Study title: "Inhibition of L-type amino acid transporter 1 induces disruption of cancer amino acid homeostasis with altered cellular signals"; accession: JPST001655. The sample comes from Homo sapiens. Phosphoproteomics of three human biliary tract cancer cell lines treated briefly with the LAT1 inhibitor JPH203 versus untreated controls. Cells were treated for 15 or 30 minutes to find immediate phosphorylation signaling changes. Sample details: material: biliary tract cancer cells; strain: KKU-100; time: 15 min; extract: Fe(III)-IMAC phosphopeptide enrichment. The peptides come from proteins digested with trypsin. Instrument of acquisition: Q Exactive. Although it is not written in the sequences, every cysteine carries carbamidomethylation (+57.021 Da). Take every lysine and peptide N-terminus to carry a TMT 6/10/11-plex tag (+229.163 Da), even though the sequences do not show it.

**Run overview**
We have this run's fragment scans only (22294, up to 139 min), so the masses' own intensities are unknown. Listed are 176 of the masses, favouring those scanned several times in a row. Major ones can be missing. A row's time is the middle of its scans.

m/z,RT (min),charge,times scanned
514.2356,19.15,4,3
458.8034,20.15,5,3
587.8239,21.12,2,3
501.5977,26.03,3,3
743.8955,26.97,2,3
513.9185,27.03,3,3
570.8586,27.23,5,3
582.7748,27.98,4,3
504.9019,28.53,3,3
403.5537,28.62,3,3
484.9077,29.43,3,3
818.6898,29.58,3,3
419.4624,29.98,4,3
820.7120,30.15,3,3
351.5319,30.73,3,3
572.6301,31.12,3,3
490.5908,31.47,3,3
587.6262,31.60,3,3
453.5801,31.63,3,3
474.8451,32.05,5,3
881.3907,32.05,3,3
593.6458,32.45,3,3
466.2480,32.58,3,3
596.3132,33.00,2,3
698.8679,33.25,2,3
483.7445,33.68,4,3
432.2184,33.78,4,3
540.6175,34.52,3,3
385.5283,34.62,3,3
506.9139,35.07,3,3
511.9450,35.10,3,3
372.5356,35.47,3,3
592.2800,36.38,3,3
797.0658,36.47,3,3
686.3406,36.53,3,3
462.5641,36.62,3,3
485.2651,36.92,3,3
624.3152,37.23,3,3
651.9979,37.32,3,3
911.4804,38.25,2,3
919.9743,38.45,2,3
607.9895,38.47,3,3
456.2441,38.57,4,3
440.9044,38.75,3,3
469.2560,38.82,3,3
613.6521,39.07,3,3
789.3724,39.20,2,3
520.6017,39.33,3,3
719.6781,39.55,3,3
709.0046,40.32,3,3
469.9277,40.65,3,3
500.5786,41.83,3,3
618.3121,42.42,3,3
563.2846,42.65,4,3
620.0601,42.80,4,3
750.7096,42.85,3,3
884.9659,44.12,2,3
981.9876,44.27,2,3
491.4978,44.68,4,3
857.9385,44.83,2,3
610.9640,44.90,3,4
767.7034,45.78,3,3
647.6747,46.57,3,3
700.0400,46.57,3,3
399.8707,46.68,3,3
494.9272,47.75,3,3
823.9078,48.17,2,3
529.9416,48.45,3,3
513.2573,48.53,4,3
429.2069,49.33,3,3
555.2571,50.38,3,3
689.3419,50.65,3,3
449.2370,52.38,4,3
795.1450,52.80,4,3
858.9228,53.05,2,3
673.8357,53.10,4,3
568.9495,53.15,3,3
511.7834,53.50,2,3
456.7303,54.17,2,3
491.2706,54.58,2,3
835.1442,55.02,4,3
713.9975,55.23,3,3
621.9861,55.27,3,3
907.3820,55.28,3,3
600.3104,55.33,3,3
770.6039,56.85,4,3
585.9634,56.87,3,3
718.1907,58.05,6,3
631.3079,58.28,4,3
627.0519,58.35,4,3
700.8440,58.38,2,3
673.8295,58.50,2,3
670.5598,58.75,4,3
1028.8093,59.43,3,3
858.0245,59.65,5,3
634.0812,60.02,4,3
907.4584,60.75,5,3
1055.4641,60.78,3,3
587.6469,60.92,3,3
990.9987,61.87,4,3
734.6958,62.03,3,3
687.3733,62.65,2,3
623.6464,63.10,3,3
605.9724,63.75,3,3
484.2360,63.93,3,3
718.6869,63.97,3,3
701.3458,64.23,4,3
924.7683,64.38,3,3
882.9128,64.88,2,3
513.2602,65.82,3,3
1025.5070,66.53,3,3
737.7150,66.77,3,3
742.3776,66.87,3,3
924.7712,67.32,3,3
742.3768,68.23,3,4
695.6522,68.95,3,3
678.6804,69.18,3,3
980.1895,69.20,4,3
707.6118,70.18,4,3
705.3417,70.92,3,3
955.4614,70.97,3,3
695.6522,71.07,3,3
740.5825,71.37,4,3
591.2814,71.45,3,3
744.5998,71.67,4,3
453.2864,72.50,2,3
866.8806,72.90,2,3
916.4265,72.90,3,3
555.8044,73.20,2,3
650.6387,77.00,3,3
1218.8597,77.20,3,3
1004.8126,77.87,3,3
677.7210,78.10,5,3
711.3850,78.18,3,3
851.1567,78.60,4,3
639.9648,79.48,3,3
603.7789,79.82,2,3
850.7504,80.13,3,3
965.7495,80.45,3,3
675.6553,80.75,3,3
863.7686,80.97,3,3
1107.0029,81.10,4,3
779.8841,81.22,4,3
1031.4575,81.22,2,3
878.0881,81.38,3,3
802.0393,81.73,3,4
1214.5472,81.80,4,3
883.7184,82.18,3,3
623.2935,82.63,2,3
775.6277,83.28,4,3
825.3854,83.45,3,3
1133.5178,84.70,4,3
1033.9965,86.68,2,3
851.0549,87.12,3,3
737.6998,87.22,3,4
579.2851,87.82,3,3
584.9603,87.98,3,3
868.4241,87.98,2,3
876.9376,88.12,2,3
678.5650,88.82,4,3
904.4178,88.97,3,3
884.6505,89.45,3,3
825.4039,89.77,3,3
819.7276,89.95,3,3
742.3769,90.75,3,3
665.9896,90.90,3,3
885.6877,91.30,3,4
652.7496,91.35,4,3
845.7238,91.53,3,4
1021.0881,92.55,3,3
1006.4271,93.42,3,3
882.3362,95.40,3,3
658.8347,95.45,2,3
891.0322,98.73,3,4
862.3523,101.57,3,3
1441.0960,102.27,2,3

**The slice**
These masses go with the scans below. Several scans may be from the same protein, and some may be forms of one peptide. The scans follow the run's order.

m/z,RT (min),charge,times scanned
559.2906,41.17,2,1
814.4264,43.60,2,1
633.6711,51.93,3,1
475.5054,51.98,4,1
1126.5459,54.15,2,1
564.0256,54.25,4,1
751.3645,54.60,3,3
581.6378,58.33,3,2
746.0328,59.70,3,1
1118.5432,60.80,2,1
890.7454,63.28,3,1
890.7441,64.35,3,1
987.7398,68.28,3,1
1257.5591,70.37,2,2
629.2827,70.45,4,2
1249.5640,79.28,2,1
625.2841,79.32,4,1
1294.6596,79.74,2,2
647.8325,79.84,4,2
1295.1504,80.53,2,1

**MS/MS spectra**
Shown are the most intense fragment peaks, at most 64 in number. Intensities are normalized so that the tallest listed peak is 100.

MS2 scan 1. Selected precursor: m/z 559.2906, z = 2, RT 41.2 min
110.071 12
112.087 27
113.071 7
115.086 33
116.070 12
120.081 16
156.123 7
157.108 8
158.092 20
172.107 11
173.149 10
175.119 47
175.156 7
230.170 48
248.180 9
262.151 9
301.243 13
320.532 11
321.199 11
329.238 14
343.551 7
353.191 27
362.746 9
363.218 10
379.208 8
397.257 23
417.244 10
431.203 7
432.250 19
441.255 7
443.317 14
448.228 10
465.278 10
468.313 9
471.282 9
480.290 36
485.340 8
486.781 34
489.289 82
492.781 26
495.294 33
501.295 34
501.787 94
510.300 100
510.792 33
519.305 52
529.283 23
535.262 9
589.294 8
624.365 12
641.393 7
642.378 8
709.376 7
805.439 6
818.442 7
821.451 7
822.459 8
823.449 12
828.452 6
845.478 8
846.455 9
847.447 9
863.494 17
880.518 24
Putative peptide: VRSS(ph)FGR [0.90]; VRS(ph)SFGR [0.05]
These differ only in where the modification sits.
From: Isoform 2 of Liprin-beta-1 (PPFIBP1, Q86W92-2) (or a close relative)
Labelled peaks (first sequence): 510.300 precursor-98(2+) | 230.170 intact tag | 175.119 y1 | 112.087 immonium R-17 | 158.092 y1-17 | 120.081 immonium F | 329.238 b1 | 301.243 a1 | 321.199 b4-98(2+) | 448.228 y4-98 | 468.313 b2-17 | 535.262 y5-98 | 485.340 b2 | 379.208 y3 | 845.478 b6-98 | 157.108 y1-18 | 641.393 b4-98

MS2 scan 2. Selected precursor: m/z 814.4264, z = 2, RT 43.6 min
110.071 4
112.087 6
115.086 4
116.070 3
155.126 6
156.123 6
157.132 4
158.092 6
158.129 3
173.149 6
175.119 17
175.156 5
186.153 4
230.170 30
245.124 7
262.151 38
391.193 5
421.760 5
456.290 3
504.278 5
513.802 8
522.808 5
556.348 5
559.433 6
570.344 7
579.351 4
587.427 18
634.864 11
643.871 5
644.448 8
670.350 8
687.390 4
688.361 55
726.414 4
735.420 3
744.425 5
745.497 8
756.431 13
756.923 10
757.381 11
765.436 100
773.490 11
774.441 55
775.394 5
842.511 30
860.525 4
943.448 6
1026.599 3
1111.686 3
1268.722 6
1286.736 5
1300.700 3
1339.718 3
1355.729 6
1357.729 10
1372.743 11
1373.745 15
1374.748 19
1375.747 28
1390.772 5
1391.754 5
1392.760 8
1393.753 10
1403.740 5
Putative peptide: KGES(ph)PSLESR [0.98]
From: Polyhomeotic-like protein 3 (PHC3, Q8NDX5)
Labelled peaks: 765.436 precursor-98(2+) | 688.361 y6 | 262.151 y2 | 230.170 intact tag | 842.511 b4-98 | 587.427 b1 | 175.119 y1 | 634.864 b8-98(2+) | 773.490 b3 | 757.381 y7-98 | 745.497 a3 | 513.802 b6-98(2+) | 644.448 b2 | 670.350 y6-18 | 245.124 y2-17 | 570.344 b7-98(2+) | 943.448 y9-98 | 1268.722 b8-98 | 112.087 immonium R-17 | 559.433 a1 | 158.092 y1-17 | 391.193 y3 | 504.278 y4 | 1026.599 b6-98

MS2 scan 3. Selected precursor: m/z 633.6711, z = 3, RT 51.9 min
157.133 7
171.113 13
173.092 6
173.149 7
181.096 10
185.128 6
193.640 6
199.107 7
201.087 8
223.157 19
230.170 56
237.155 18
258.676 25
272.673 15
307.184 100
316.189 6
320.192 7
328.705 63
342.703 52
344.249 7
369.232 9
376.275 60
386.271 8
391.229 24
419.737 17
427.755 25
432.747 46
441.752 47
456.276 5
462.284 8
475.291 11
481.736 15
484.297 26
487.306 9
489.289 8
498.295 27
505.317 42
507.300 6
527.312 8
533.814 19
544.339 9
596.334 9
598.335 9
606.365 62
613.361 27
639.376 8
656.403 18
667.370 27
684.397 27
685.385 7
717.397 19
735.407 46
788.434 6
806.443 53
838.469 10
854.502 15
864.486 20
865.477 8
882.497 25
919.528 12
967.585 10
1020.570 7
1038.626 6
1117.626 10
Putative peptide: RSAS(ph)APTLAETEK [0.99]
From: Isoform 2 of Liprin-beta-1 (PPFIBP1, Q86W92-2)
Labelled peaks: 307.184 b4-98(2+) | 606.365 y3 | 376.275 y1 | 230.170 intact tag | 806.443 y5 | 342.703 b5-98(2+) | 441.752 b7-98(2+) | 735.407 y4 | 505.317 y2 | 498.295 b8-98(2+) | 613.361 b4-98 | 684.397 b5-98 | 882.497 b7-98 | 391.229 b6-98(2+) | 533.814 b9-98(2+) | 717.397 y4-18 | 237.155 b2(2+) | 272.673 b3(2+) | 481.736 b7-18(2+) | 171.113 internal PT-28 | 919.528 y6 | 181.096 internal PT-18 | 1117.626 y8 | 598.335 b10-98(2+) | 487.306 y2-18 | 544.339 b3 | 201.087 internal AE | 386.271 b1 | 527.312 b3-17 | 157.133 internal LA-28 | 199.107 internal PT | 1020.570 y7 | 788.434 y5-18 | 185.128 internal LA | 193.640 b1(2+) | 173.092 internal AE-28 | 456.276 b2-17

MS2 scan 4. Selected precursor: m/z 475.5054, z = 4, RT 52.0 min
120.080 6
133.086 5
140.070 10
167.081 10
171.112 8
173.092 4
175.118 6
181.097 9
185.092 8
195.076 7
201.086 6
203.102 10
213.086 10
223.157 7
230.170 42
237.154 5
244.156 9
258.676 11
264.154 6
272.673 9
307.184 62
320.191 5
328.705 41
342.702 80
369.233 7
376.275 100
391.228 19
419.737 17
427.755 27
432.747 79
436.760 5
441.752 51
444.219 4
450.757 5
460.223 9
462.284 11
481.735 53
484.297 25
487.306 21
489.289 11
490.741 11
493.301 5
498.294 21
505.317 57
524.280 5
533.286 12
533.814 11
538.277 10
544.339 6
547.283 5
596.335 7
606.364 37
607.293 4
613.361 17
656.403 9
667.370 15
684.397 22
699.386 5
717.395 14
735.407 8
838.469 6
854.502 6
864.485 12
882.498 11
Same neutral mass as scan 3, in a different charge state and at about the same time. The peaks in common include that scan's b2(2+), b3, b3(2+), y1, y2, y3 and y4.
Putative peptide: RSAS(ph)APTLAETEK [0.99]
From: Isoform 2 of Liprin-beta-1 (PPFIBP1, Q86W92-2)
Labelled peaks: 376.275 y1 | 342.702 b5-98(2+) | 307.184 b4-98(2+) | 505.317 y2 | 481.735 b7-18(2+) | 441.752 b7-98(2+) | 230.170 intact tag | 606.364 y3 | 684.397 b5-98 | 487.306 y2-18 | 498.294 b8-98(2+) | 391.228 b6-98(2+) | 613.361 b4-98 | 717.395 y4-18 | 490.741 b7(2+) | 533.814 b9-98(2+) | 882.498 b7-98 | 538.277 b8-18(2+) | 244.156 y2-18(2+) | 272.673 b3(2+) | 735.407 y4 | 201.086 internal AE | 544.339 b3 | 237.154 b2(2+) | 547.283 b8(2+) | 173.092 internal AE-28

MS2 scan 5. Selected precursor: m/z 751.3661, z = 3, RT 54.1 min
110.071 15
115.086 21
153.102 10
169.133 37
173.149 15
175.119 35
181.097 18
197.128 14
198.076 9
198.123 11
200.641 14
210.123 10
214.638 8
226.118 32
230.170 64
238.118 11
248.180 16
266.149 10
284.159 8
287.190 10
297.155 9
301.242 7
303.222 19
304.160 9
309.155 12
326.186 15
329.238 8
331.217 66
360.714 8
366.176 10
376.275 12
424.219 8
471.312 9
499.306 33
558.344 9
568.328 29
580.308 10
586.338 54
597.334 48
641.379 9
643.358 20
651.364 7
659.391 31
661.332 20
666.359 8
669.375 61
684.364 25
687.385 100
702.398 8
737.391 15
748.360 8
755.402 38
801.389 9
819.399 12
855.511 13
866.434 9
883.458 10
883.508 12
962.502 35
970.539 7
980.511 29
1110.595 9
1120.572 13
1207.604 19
Putative peptide: TPASTPVSGT(ph)PQASPM(ox)IER [0.95]
From: BAR/IMD domain-containing adapter protein 2-like 1 (BAIAP2L1, Q9UHR4)
Labelled peaks: 687.385 b5 | 331.217 b1 | 230.170 intact tag | 669.375 b5-18 | 586.338 b4 | 597.334 y5-64 | 755.402 y7-64 | 175.119 y1 | 499.306 b3 | 659.391 a5 | 980.511 y9-64 | 568.328 b4-18 | 684.364 y6-64 | 661.332 y5 | 303.222 a1 | 855.511 a7 | 819.399 y7 | 883.508 b7 | 266.149 internal PVS-18 | 366.176 y6-17(2+) | 883.458 y8-64 | 471.312 a3 | 1110.595 b10-98 | 558.344 a4 | 801.389 y7-18 | 304.160 y2 | 297.155 internal PQA | 284.159 internal PVS | 748.360 y6 | 970.539 b8

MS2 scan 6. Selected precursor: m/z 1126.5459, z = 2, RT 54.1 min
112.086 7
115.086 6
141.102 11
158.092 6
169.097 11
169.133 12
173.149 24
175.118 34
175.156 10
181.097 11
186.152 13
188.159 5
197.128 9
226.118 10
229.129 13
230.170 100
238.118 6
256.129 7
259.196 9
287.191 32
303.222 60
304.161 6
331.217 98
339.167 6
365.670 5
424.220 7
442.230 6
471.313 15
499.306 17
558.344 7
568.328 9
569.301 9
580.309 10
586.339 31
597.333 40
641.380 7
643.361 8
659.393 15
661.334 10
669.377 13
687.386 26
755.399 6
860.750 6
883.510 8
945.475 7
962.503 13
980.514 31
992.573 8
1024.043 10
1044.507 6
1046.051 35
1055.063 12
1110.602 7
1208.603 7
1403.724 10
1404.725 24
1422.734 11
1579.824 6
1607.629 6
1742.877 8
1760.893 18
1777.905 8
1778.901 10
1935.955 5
Same neutral mass as scan 5, at another charge and at about the same time. Recurring here: scan 5's b1, b3, b4, b5, b7, y1, y2 and y5.
Putative peptide: TPASTPVSGT(ph)PQASPM(ox)IER [0.65]; TPASTPVS(ph)GTPQASPM(ox)IER [0.30]
These differ only in where the modification sits.
From: BAR/IMD domain-containing adapter protein 2-like 1 (BAIAP2L1, Q9UHR4)
Labelled peaks (first sequence): 230.170 intact tag | 331.217 b1 | 303.222 a1 | 597.333 y5-64 | 175.118 y1 | 586.339 b4 | 980.514 y9-64 | 687.386 b5 | 499.306 b3 | 659.393 a5 | 471.313 a3 | 669.377 b5-18 | 661.334 y5 | 568.328 b4-18 | 883.510 b7 | 1110.602 b10-98 | 112.086 immonium R-17 | 256.129 internal PAS | 558.344 a4 | 304.161 y2 | 158.092 y1-17 | 1044.507 y9 | 238.118 internal PAS-18 | 755.399 y7-64

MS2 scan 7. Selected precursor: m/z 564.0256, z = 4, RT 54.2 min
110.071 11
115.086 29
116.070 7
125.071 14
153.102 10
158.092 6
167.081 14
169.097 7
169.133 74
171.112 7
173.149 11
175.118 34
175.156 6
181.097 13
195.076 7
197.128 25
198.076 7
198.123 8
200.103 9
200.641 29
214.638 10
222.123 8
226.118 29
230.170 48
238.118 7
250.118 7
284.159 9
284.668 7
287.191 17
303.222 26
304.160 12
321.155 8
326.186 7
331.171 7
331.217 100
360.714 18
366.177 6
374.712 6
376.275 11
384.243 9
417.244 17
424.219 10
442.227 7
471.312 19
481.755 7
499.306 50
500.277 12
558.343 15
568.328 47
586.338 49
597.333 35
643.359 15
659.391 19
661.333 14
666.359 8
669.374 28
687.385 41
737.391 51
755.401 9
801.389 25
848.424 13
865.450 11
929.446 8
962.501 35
Putative peptide: TPASTPVSGTPQAS(ph)PM(ox)IER isolated at M+1 [0.95]
From: BAR/IMD domain-containing adapter protein 2-like 1 (BAIAP2L1, Q9UHR4)
Labelled peaks: 331.217 b1 | 499.306 b3 | 586.338 b4 | 230.170 intact tag | 568.328 b4-18 | 687.385 b5 | 597.333 y5-64 | 175.118 y1 | 669.374 b5-18 | 303.222 a1 | 801.389 y7-98 | 659.391 a5 | 471.312 a3 | 417.244 y3 | 558.343 a4 | 661.333 y5 | 304.160 y2 | 284.159 internal PVS | 929.446 y8-98 | 331.171 y5(2+) | 442.227 internal PVSGT | 158.092 y1-17

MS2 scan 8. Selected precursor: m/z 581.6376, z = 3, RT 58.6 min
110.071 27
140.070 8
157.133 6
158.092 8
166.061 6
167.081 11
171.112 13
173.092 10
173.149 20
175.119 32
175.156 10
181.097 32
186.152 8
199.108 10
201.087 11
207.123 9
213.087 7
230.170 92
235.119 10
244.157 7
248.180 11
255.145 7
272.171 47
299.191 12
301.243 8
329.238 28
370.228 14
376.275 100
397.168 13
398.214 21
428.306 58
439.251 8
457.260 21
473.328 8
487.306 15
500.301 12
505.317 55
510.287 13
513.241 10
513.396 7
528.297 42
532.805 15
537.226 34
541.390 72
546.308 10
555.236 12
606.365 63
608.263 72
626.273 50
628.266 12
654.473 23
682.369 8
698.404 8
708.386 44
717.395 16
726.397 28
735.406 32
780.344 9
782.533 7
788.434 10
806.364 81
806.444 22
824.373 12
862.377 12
Relative to scan 3, the neutral mass is about 156.10 Da lighter. Recurring here: scan 3's y1, y2, y3, y4 and y5.
Putative peptide: S(ph)ASAPTLAETEK [0.99]
From: Isoform 2 of Liprin-beta-1 (PPFIBP1, Q86W92-2)
Labelled peaks: 376.275 y1 | 230.170 intact tag | 806.364 b6-18 | 608.263 b4-18 | 606.365 y3 | 505.317 y2 | 626.273 b4 | 528.297 b4-98 | 537.226 b3-18 | 181.097 internal PT-18 | 735.406 y4 | 726.397 b6-98 | 806.444 y5 | 457.260 b3-98 | 717.395 y4-18 | 487.306 y2-18 | 370.228 b2-98 | 171.112 internal PT-28 | 397.168 b1 | 824.373 b6 | 555.236 b3 | 201.087 internal AE | 788.434 y5-18 | 199.108 internal PT | 173.092 internal AE-28 | 244.157 y2-18(2+)

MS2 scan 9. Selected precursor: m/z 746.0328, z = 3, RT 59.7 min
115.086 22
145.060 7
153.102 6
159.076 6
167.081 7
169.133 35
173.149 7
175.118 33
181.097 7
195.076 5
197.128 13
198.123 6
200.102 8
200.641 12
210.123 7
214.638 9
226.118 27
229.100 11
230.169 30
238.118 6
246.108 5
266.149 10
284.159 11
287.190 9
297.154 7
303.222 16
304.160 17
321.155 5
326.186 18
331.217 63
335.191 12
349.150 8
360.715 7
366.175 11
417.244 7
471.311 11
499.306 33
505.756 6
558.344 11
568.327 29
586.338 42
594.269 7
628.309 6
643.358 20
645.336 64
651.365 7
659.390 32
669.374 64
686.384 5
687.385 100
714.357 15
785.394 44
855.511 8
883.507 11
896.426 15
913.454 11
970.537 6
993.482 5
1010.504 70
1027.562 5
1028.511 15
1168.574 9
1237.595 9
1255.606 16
Against scan 5, the neutral mass is about 16.00 Da lighter. Shared peaks include scan 5's b1, b3, b4, b5, b7, b8, y1 and y2. Moved by the same mass: scan 5's y5 to 645.336.
Putative peptide: TPASTPVSGTPQAS(ph)PMIER [0.99]
From: BAR/IMD domain-containing adapter protein 2-like 1 (BAIAP2L1, Q9UHR4)
Labelled peaks: 687.385 b5 | 1010.504 y9-98 | 645.336 y5 | 669.374 b5-18 | 331.217 b1 | 785.394 y7-98 | 586.338 b4 | 169.133 internal PV-28 | 175.118 y1 | 499.306 b3 | 659.390 a5 | 230.169 intact tag | 568.327 b4-18 | 226.118 internal PQ | 304.160 y2 | 303.222 a1 | 1255.606 y12-98 | 714.357 y6-98 | 197.128 internal PV | 883.507 b7 | 471.311 a3 | 229.100 internal PM | 558.344 a4 | 913.454 y8-98 | 284.159 internal PVS | 266.149 internal PVS-18 | 1168.574 y11-98 | 200.102 internal QA | 855.511 a7 | 145.060 internal SG | 297.154 internal PQA | 417.244 y3 | 198.123 internal PQ-28 | 970.537 b8 | 159.076 internal AS | 505.756 y9-98(2+) | 628.309 y5-17 | 246.108 internal SGT | 1027.562 b9

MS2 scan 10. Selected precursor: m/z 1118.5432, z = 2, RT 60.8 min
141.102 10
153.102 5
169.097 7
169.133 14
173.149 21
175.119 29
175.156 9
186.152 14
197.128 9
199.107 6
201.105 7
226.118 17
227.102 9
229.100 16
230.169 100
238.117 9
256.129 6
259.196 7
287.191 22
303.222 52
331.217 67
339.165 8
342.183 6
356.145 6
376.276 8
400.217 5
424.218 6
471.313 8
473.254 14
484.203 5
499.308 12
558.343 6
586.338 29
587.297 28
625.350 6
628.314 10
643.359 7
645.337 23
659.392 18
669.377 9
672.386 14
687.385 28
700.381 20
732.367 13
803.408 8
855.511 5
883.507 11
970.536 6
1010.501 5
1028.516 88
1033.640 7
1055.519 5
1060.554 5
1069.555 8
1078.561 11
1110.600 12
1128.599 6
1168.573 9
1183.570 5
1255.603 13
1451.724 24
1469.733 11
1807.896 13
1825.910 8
The same neutral mass as scan 9, at another charge. A modification may sit on another residue here, which would move the fragments between the two sites. Shared peaks include scan 9's b1, b3, b4, b5, b7, b8, y1 and y5.
Putative peptide: TPASTPVSGT(ph)PQASPMIER [0.99]
From: BAR/IMD domain-containing adapter protein 2-like 1 (BAIAP2L1, Q9UHR4)
Labelled peaks: 230.169 intact tag | 1028.516 y9 | 331.217 b1 | 303.222 a1 | 586.338 b4 | 175.119 y1 | 687.385 b5 | 1451.724 y14-98 | 645.337 y5 | 659.392 a5 | 226.118 internal PQ | 229.100 internal PM | 169.133 internal PV-28 | 732.367 y6 | 1807.896 y18-98 | 1255.603 y12-98 | 1110.600 b10-98 | 499.308 b3 | 883.507 b7 | 628.314 y5-17 | 141.102 internal PA-28 | 1168.573 y11-98 | 669.377 b5-18 | 238.117 internal PAS-18 | 197.128 internal PV | 803.408 y7 | 1069.555 precursor-98(2+) | 471.313 a3 | 169.097 internal PA | 201.105 internal PM-28 | 970.536 b8 | 558.343 a4 | 256.129 internal PAS | 199.107 internal TP | 342.183 internal PMI | 1010.501 y9-18 | 855.511 a7 | 400.217 y3-17

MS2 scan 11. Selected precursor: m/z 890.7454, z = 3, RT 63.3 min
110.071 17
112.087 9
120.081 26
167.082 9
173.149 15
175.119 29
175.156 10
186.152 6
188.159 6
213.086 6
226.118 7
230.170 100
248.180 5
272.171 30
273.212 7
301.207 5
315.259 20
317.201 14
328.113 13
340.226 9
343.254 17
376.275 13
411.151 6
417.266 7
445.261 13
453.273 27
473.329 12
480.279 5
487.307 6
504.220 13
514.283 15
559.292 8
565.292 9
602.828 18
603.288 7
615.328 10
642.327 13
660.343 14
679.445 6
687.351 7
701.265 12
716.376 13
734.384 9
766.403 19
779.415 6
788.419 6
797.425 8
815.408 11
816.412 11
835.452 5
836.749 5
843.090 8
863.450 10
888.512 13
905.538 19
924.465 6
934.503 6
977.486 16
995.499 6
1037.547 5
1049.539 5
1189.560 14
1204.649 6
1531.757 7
Putative peptide: SQSTTFNPDDM(ox)S(ph)EPEFKR [0.60]; SQS(ph)TTFNPDDM(ox)SEPEFKR [0.15]; SQST(ph)TFNPDDM(ox)SEPEFKR [0.05]; SQSTT(ph)FNPDDM(ox)SEPEFKR [0.05]
These differ only in where the modification sits.
From: Isoform 2 of Liprin-beta-1 (PPFIBP1, Q86W92-2) (or a close relative)
Labelled peaks (first sequence): 230.170 intact tag | 175.119 y1 | 453.273 y5(2+) | 120.081 immonium F | 905.538 y5 | 977.486 b7-18 | 514.283 b3-18 | 317.201 b1 | 1189.560 b9-18 | 716.376 b5-18 | 445.261 b2 | 888.512 y5-17 | 328.113 internal PDD | 863.450 b6-18 | 615.328 b4-18 | 340.226 y3(2+) | 112.087 immonium R-17 | 734.384 b5 | 417.266 a2 | 679.445 y3 | 995.499 b7

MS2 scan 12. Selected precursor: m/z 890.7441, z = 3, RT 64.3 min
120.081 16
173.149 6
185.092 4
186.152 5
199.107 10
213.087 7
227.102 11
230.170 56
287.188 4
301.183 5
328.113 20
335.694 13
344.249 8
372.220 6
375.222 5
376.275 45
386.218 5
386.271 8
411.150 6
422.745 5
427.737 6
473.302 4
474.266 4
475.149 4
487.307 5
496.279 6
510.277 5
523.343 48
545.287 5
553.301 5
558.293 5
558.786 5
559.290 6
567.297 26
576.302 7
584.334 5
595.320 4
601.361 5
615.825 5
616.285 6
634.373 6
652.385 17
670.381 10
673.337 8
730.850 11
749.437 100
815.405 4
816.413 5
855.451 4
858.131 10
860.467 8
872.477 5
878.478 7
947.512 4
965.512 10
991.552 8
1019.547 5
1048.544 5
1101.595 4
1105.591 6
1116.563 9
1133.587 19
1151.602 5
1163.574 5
Putative peptide: RSQS(ph)TTFNPDDM(ox)SEPEFK [0.98]
From: Isoform 2 of Liprin-beta-1 (PPFIBP1, Q86W92-2) (or a close relative)
Labelled peaks: 749.437 y4 | 230.170 intact tag | 523.343 y2 | 376.275 y1 | 567.297 b8-98(2+) | 328.113 internal PDD | 1133.587 b8-98 | 652.385 y3 | 120.081 immonium F | 335.694 b4-98(2+) | 730.850 b11-98(2+) | 227.102 internal EP | 965.512 y6 | 199.107 internal EP-28 | 670.381 b4-98 | 860.467 y5-18 | 673.337 b10-98(2+) | 386.271 b1 | 213.087 internal PD | 878.478 y5 | 634.373 y3-18 | 616.285 b8(2+) | 584.334 b3-17 | 601.361 b3 | 510.277 b7-98(2+) | 1048.544 y7-64 | 301.183 b3(2+) | 872.477 b6-98 | 386.218 b5-98(2+) | 615.825 b9-98(2+) | 1163.574 y8-64 | 1019.547 b7-98 | 375.222 y4(2+) | 185.092 internal PD-28 | 475.149 internal PDDM(ox) | 473.302 b2

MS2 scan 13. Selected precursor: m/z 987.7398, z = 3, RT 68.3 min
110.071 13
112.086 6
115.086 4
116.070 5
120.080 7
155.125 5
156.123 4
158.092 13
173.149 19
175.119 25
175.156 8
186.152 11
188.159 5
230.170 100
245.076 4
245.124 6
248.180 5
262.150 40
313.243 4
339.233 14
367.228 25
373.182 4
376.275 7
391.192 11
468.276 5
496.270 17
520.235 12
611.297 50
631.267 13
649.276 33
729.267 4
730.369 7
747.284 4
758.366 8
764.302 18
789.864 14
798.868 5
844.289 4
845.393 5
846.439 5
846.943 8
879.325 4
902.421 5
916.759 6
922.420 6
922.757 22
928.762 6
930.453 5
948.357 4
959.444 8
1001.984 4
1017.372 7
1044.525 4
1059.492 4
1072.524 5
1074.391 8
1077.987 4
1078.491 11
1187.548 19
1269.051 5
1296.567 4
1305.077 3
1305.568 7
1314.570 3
Putative peptide: HEDFSGGIDFKGS(ph)S(ph)DDEEESR [0.90]
From: ATPase family AAA domain-containing protein 5 (ATAD5, Q96QE3)
Labelled peaks: 230.170 intact tag | 611.297 b3 | 262.150 y2 | 649.276 y5 | 175.119 y1 | 367.228 b1 | 1187.548 b9 | 764.302 y6 | 496.270 b2 | 339.233 a1 | 110.071 immonium H | 158.092 y1-17 | 631.267 y5-18 | 520.235 y4 | 391.192 y3 | 959.444 b7 | 758.366 b4 | 846.943 b11(2+) isotope | 120.080 immonium F | 730.369 a4 | 245.124 y2-17 | 112.086 immonium R-17 | 846.439 b11(2+) | 468.276 a2 | 845.393 b5 | 902.421 b6 | 1072.524 b8 | 373.182 y3-18 | 1044.525 a8 | 948.357 y8-98 | 879.325 y7 | 245.076 internal ED

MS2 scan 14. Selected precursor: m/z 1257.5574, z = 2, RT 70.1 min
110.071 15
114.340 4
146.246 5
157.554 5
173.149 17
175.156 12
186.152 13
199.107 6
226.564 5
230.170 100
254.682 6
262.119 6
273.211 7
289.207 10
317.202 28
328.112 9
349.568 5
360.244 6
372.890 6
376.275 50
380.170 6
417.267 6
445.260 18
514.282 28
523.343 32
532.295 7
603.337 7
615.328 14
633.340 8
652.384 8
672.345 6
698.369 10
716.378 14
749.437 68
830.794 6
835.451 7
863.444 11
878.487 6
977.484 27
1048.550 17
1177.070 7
Compared with scan 12, this peptide measures about 156.11 Da lighter. The peaks in common include that scan's y1, y2, y3, y4 and y5. Shifted by that mass: scan 12's b3 to 445.260 (b2 here).
Putative peptide: SQSTT(ph)FNPDDM(ox)SEPEFK [0.90]; SQST(ph)TFNPDDM(ox)SEPEFK [0.05]
These differ only in where the modification sits.
From: Isoform 2 of Liprin-beta-1 (PPFIBP1, Q86W92-2) (or a close relative)
Labelled peaks (first sequence): 230.170 intact tag | 749.437 y4 | 376.275 y1 | 523.343 y2 | 317.202 b1 | 514.282 b3-18 | 977.484 b7-98 | 445.260 b2 | 1048.550 y7-64 | 615.328 b4-18 | 716.378 b5-98 | 863.444 b6-98 | 289.207 a1 | 328.112 internal PDD | 633.340 b4 | 652.384 y3 | 532.295 b3 | 417.267 a2 | 878.487 y5 | 262.119 internal FN

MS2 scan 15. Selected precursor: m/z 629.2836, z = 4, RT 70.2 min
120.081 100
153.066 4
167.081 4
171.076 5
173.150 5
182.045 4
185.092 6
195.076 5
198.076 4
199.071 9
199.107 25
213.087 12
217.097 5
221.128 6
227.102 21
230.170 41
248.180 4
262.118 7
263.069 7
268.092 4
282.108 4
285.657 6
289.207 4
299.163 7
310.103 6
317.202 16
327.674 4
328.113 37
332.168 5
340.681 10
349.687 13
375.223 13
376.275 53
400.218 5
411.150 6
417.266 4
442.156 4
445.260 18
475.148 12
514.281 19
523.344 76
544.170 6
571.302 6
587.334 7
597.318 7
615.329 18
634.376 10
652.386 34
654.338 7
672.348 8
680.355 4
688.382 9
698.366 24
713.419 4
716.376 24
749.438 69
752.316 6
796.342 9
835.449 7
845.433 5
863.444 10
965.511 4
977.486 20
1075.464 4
The same neutral mass as scan 14, at another charge and at about the same time. A modification may sit on another residue here, which would move the fragments between the two sites. Recurring here: that scan's b1, b2, y1, y2, y3 and y4.
Putative peptide: SQS(ph)TTFNPDDM(ox)SEPEFK [0.85]; SQST(ph)TFNPDDM(ox)SEPEFK [0.10]
These differ only in where the modification sits.
From: Isoform 2 of Liprin-beta-1 (PPFIBP1, Q86W92-2) (or a close relative)
Labelled peaks (first sequence): 120.081 immonium F | 523.344 y2 | 749.438 y4 | 376.275 y1 | 230.170 intact tag | 328.113 internal PDD | 652.386 y3 | 199.107 internal EP-28 | 716.376 b5-98 | 227.102 internal EP | 977.486 b7-98 | 514.281 b3-98 | 445.260 b2 | 615.329 b4-98 | 317.202 b1 | 375.223 y4(2+) | 213.087 internal PD | 475.148 internal PDDM(ox) | 634.376 y3-18 | 863.444 b6-98 | 796.342 b5-18 | 262.118 internal FN | 263.069 internal DM(ox) | 185.092 internal PD-28 | 417.266 a2 | 289.207 a1 | 965.511 y6 | 1075.464 b7 | 442.156 internal NPDD

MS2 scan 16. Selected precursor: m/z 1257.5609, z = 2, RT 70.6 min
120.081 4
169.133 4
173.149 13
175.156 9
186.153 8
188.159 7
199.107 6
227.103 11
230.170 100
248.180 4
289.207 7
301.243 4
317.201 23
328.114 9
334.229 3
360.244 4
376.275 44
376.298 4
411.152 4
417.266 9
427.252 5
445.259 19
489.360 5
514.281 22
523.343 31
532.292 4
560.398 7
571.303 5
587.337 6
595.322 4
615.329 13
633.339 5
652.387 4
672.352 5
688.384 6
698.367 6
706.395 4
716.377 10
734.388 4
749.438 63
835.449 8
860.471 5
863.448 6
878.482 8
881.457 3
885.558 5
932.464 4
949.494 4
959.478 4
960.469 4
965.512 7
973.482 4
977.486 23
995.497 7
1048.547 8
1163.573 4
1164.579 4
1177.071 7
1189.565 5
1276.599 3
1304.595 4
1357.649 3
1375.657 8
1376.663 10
The same neutral mass as scan 15, in a different charge state and at about the same time. A modification may sit on another residue here, which would move the fragments between the two sites. Recurring here: that scan's b1, b2, y1, y2, y3, y4 and y6.
Putative peptide: SQSTT(ph)FNPDDM(ox)SEPEFK [0.65]; SQSTTFNPDDM(ox)S(ph)EPEFK [0.25]; SQST(ph)TFNPDDM(ox)SEPEFK [0.05]
These differ only in where the modification sits.
From: Isoform 2 of Liprin-beta-1 (PPFIBP1, Q86W92-2) (or a close relative)
Labelled peaks (first sequence): 230.170 intact tag | 749.438 y4 | 376.275 y1 | 523.343 y2 | 977.486 b7-98 | 317.201 b1 | 514.281 b3-18 | 445.259 b2 | 615.329 b4-18 | 227.103 internal EP | 1376.663 y10-64 isotope | 716.377 b5-98 | 328.114 internal PDD | 417.266 a2 | 878.482 y5 | 1375.657 y10-64 | 1048.547 y7-64 | 965.512 y6 | 289.207 a1 | 199.107 internal EP-28 | 863.448 b6-98 | 633.339 b4 | 860.471 y5-18 | 427.252 b2-18 | 1189.565 b9-98 | 532.292 b3 | 1304.595 b10-98 | 1164.579 y8-64 isotope | 1163.573 y8-64 | 120.081 immonium F | 652.387 y3

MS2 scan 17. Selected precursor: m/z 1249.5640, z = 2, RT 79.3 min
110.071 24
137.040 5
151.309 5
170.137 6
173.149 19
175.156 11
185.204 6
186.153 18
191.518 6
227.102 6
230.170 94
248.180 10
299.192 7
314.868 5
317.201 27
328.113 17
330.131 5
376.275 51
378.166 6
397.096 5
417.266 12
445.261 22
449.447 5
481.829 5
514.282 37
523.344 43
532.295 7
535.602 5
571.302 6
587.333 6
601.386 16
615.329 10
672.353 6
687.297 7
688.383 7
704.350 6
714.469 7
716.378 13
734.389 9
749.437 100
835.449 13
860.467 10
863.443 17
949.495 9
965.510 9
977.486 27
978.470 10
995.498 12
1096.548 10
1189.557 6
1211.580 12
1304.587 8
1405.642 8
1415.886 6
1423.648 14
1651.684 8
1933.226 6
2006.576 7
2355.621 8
Putative peptide: SQST(ph)TFNPDDMSEPEFK [0.45]; SQSTT(ph)FNPDDMSEPEFK [0.30]; SQS(ph)TTFNPDDMSEPEFK [0.25]
These differ only in where the modification sits.
From: Isoform 2 of Liprin-beta-1 (PPFIBP1, Q86W92-2) (or a close relative)
Labelled peaks (first sequence): 749.437 y4 | 230.170 intact tag | 376.275 y1 | 523.344 y2 | 514.282 b3-18 | 317.201 b1 | 977.486 b7-98 | 445.261 b2 | 863.443 b6-98 | 328.113 internal PDD | 1423.648 y10 | 716.378 b5-98 | 1211.580 y8 | 417.266 a2 | 860.467 y5-18 | 1096.548 y7 | 615.329 b4-98 | 965.510 y6 | 1304.587 b10-98 | 1405.642 y10-18 | 532.295 b3 | 1189.557 b9-98 | 227.102 internal EP

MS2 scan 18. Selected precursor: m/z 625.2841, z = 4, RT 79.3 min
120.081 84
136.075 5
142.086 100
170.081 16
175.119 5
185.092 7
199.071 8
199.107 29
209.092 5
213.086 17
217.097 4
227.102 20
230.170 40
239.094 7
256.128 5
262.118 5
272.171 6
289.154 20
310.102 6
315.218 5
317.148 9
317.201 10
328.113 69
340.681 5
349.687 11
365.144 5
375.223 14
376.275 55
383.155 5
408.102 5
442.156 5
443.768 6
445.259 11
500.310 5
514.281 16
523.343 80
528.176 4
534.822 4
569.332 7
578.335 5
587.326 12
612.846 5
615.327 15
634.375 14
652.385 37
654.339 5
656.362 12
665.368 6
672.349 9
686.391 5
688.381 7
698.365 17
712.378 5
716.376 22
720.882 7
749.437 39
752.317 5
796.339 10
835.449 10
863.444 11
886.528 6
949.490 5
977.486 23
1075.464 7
Compared with scan 14, the neutral mass is about 15.99 Da lighter. Recurring here: scan 14's b1, b2, y1, y2, y3 and y4.
Putative peptide: SQS(ph)TTFNPDDMSEPEFK [0.85]; SQST(ph)TFNPDDMSEPEFK [0.05]
These differ only in where the modification sits.
From: Isoform 2 of Liprin-beta-1 (PPFIBP1, Q86W92-2) (or a close relative)
Labelled peaks (first sequence): 120.081 immonium F | 523.343 y2 | 328.113 internal PDD | 376.275 y1 | 230.170 intact tag | 749.437 y4 | 652.385 y3 | 199.107 internal EP-28 | 977.486 b7-98 | 716.376 b5-98 | 227.102 internal EP | 213.086 internal PD | 514.281 b3-98 | 615.327 b4-98 | 634.375 y3-18 | 375.223 y4(2+) | 445.259 b2 | 863.444 b6-98 | 317.201 b1 | 796.339 b5-18 | 185.092 internal PD-28 | 1075.464 b7 | 262.118 internal FN | 442.156 internal NPDD | 209.092 internal EP-18

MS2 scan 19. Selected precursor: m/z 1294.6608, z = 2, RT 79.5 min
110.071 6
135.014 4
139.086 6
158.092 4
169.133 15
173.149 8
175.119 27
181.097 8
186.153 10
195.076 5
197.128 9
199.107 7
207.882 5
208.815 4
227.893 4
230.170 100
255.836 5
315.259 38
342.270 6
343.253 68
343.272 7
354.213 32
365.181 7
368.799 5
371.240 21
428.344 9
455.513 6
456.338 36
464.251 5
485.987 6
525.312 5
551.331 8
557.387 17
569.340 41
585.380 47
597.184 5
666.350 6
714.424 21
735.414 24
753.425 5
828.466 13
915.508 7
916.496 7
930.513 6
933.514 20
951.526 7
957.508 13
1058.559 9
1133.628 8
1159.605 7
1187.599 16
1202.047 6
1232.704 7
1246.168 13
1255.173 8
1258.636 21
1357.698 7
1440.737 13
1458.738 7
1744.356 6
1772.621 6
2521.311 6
Putative peptide: LLEENETEAVTVPTPS(ph)PTPVR [0.50]; LLEENETEAVTVPT(ph)PSPTPVR [0.45]; LLEENETEAVT(ph)VPTPSPTPVR [0.05]
These differ only in where the modification sits.
From: BAR/IMD domain-containing adapter protein 2-like 1 (BAIAP2L1, Q9UHR4)
Labelled peaks (first sequence): 230.170 intact tag | 343.253 b1 | 585.380 b3 | 569.340 y5 | 315.259 a1 | 456.338 b2 | 354.213 y3-17 | 175.119 y1 | 735.414 y7-98 | 714.424 b4 | 1258.636 b9 | 371.240 y3 | 933.514 y9-98 | 557.387 a3 | 1187.599 b8 | 169.133 internal VP-28 | 957.508 b6 | 828.466 b5 | 1440.737 b11-18 | 1058.559 b7 | 197.128 internal VP | 428.344 a2 | 551.331 y5-18 | 1133.628 y11-98 | 181.097 internal PT-18 | 1357.698 b10 | 199.107 internal PT | 1232.704 y12-98 | 1159.605 a8 | 158.092 y1-17

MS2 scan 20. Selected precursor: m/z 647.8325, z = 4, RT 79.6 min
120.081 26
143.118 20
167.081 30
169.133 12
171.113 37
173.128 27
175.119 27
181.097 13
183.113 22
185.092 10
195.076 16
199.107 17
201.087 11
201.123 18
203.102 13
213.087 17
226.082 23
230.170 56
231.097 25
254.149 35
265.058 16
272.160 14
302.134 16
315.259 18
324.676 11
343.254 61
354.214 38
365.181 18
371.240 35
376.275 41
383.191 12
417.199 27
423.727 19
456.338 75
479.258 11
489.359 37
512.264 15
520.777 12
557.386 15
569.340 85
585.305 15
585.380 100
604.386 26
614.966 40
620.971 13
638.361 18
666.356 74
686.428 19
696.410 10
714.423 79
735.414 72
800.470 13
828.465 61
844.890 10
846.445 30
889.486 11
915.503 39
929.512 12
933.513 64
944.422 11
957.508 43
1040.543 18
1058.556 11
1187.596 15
Putative peptide: LLEENETEAVTVPTPS(ph)PTPVR [0.99]
From: BAR/IMD domain-containing adapter protein 2-like 1 (BAIAP2L1, Q9UHR4)
Labelled peaks: 585.380 b3 | 569.340 y5 | 714.423 b4 | 456.338 b2 | 735.414 y7-98 | 933.513 y9-98 | 343.254 b1 | 828.465 b5 | 230.170 intact tag | 957.508 b6 | 354.214 y3-17 | 171.113 internal AV | 371.240 y3 | 254.149 internal AVT-18 | 417.199 y7(2+) | 175.119 y1 | 173.128 internal VT-28 | 231.097 internal ET | 183.113 internal VT-18 | 143.118 internal AV-28 | 686.428 a4 | 201.123 internal VT | 315.259 a1 | 638.361 y6-98 | 1040.543 b7-18 | 199.107 internal PT | 213.087 internal ET-18 | 265.058 internal PS(ph) | 302.134 internal TEA | 1187.596 b8 | 557.386 a3 | 272.160 internal AVT | 800.470 a5 | 181.097 internal PT-18 | 203.102 internal ET-28 | 929.512 a6 | 201.087 internal EA | 1058.556 b7 | 696.410 b4-18

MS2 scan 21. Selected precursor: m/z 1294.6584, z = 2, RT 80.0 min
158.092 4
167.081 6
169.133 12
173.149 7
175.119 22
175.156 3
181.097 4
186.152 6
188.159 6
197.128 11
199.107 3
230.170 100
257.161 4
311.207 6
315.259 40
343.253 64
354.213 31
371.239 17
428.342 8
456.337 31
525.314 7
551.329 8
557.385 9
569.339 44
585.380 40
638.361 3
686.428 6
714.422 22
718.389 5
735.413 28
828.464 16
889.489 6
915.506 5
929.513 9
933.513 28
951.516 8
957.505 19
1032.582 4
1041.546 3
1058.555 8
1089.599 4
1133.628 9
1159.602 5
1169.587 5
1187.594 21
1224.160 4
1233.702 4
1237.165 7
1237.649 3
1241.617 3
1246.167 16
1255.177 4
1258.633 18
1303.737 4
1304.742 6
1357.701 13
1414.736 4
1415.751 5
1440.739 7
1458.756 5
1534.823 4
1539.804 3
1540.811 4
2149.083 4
Same neutral mass as scan 20, at another charge and at about the same time. Shared peaks include scan 20's b4, b5, b6, b7, b8, y1, y3 and y5.
Putative peptide: LLEENETEAVTVPTPS(ph)PTPVR [0.98]
From: BAR/IMD domain-containing adapter protein 2-like 1 (BAIAP2L1, Q9UHR4)
Labelled peaks: 230.170 intact tag | 343.253 b1 | 569.339 y5 | 585.380 b3 | 315.259 a1 | 354.213 y3-17 | 456.337 b2 | 933.513 y9-98 | 735.413 y7-98 | 714.422 b4 | 175.119 y1 | 1187.594 b8 | 957.505 b6 | 1258.633 b9 | 371.239 y3 | 828.464 b5 | 1357.701 b10 | 169.133 internal VP-28 | 197.128 internal VP | 557.385 a3 | 929.513 a6 | 1133.628 y11-98 | 551.329 y5-18 | 428.342 a2 | 1058.555 b7 | 1440.739 b11-18 | 686.428 a4 | 1304.742 y13-98 isotope | 1169.587 b8-18 | 1458.756 b11 | 1159.602 a8 | 1303.737 y13-98 | 1540.811 b12-18 isotope | 1032.582 y10-98 | 181.097 internal PT-18 | 257.161 y2-17 | 158.092 y1-17 | 1539.804 b12-18 | 199.107 internal PT | 638.361 y6-98 | 1241.617 b9-17

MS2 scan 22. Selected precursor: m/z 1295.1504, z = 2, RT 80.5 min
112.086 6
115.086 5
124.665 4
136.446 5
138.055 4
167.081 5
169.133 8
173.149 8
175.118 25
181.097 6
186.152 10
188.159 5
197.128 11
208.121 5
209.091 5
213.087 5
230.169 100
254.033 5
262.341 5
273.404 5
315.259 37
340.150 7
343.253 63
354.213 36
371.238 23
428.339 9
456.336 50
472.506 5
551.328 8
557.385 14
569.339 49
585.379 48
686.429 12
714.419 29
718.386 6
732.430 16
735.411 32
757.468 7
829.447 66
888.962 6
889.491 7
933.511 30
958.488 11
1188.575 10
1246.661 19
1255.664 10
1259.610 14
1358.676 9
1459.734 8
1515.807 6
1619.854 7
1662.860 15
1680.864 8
Against scan 21, this peptide measures about 0.98 Da heavier. Recurring here: that scan's b1, b2, b3, b4, y1, y3 and y5. Moved by the same mass: scan 21's b5 to 829.447, b6 to 958.488.
Putative peptide: LLEEN(deam)ET(ph)EAVTVPTPSPTPVR [0.90]
From: BAR/IMD domain-containing adapter protein 2-like 1 (BAIAP2L1, Q9UHR4)
Labelled peaks: 230.169 intact tag | 829.447 b5 | 343.253 b1 | 456.336 b2 | 569.339 y5 | 585.379 b3 | 315.259 a1 | 354.213 y3-17 | 735.411 y7-18 | 933.511 y9-18 | 714.419 b4 | 175.118 y1 | 371.238 y3 | 1662.860 y16-98 | 557.385 a3 | 686.429 a4 | 197.128 internal VP | 958.488 b6 | 428.339 a2 | 169.133 internal VP-28 | 551.328 y5-18 | 112.086 immonium R-17

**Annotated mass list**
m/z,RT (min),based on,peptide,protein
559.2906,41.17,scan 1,VRSS(ph)FGR (site uncertain),PPFIBP1 (or a close relative)
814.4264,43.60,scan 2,KGES(ph)PSLESR,PHC3
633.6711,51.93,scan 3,RSAS(ph)APTLAETEK,PPFIBP1
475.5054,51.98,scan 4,RSAS(ph)APTLAETEK,PPFIBP1
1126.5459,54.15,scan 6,TPASTPVSGT(ph)PQASPM(ox)IER (site uncertain),BAIAP2L1
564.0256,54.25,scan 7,TPASTPVSGTPQAS(ph)PM(ox)IER isolated at M+1,BAIAP2L1
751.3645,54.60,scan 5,TPASTPVSGT(ph)PQASPM(ox)IER,BAIAP2L1
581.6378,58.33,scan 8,S(ph)ASAPTLAETEK,PPFIBP1
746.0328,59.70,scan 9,TPASTPVSGTPQAS(ph)PMIER,BAIAP2L1
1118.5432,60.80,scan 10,TPASTPVSGT(ph)PQASPMIER,BAIAP2L1
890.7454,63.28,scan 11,SQSTTFNPDDM(ox)S(ph)EPEFKR (site uncertain),PPFIBP1 (or a close relative)
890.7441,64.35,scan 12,RSQS(ph)TTFNPDDM(ox)SEPEFK,PPFIBP1 (or a close relative)
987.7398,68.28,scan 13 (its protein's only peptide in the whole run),HEDFSGGIDFKGS(ph)S(ph)DDEEESR,ATAD5 (rests on one peptide)
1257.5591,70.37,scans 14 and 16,SQSTT(ph)FNPDDM(ox)SEPEFK (site uncertain),PPFIBP1 (or a close relative)
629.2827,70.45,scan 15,SQS(ph)TTFNPDDM(ox)SEPEFK (site uncertain),PPFIBP1 (or a close relative)
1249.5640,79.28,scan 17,SQST(ph)TFNPDDMSEPEFK (site uncertain),PPFIBP1 (or a close relative)
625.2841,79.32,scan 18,SQS(ph)TTFNPDDMSEPEFK (site uncertain),PPFIBP1 (or a close relative)
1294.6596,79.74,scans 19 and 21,LLEENETEAVTVPTPS(ph)PTPVR,BAIAP2L1
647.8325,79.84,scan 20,LLEENETEAVTVPTPS(ph)PTPVR,BAIAP2L1
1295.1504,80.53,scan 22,LLEEN(deam)ET(ph)EAVTVPTPSPTPVR,BAIAP2L1

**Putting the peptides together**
- Scans 1, 3, 4, 8, 11, 12, 14, 15, 16, 17 and 18: 6 peptides of Isoform 2 of Liprin-beta-1 (PPFIBP1, Q86W92-2). These scans cover residues 504-510, 531-543 and 592-610 of its 1005 residues. 4 of the peptides could also come from a close relative.
- Scans 5, 6, 7, 9, 10, 19, 20, 21 and 22: 2 peptides of BAR/IMD domain-containing adapter protein 2-like 1 (BAIAP2L1, Q9UHR4). These scans cover residues 248-266 and 399-419 of its 511 residues.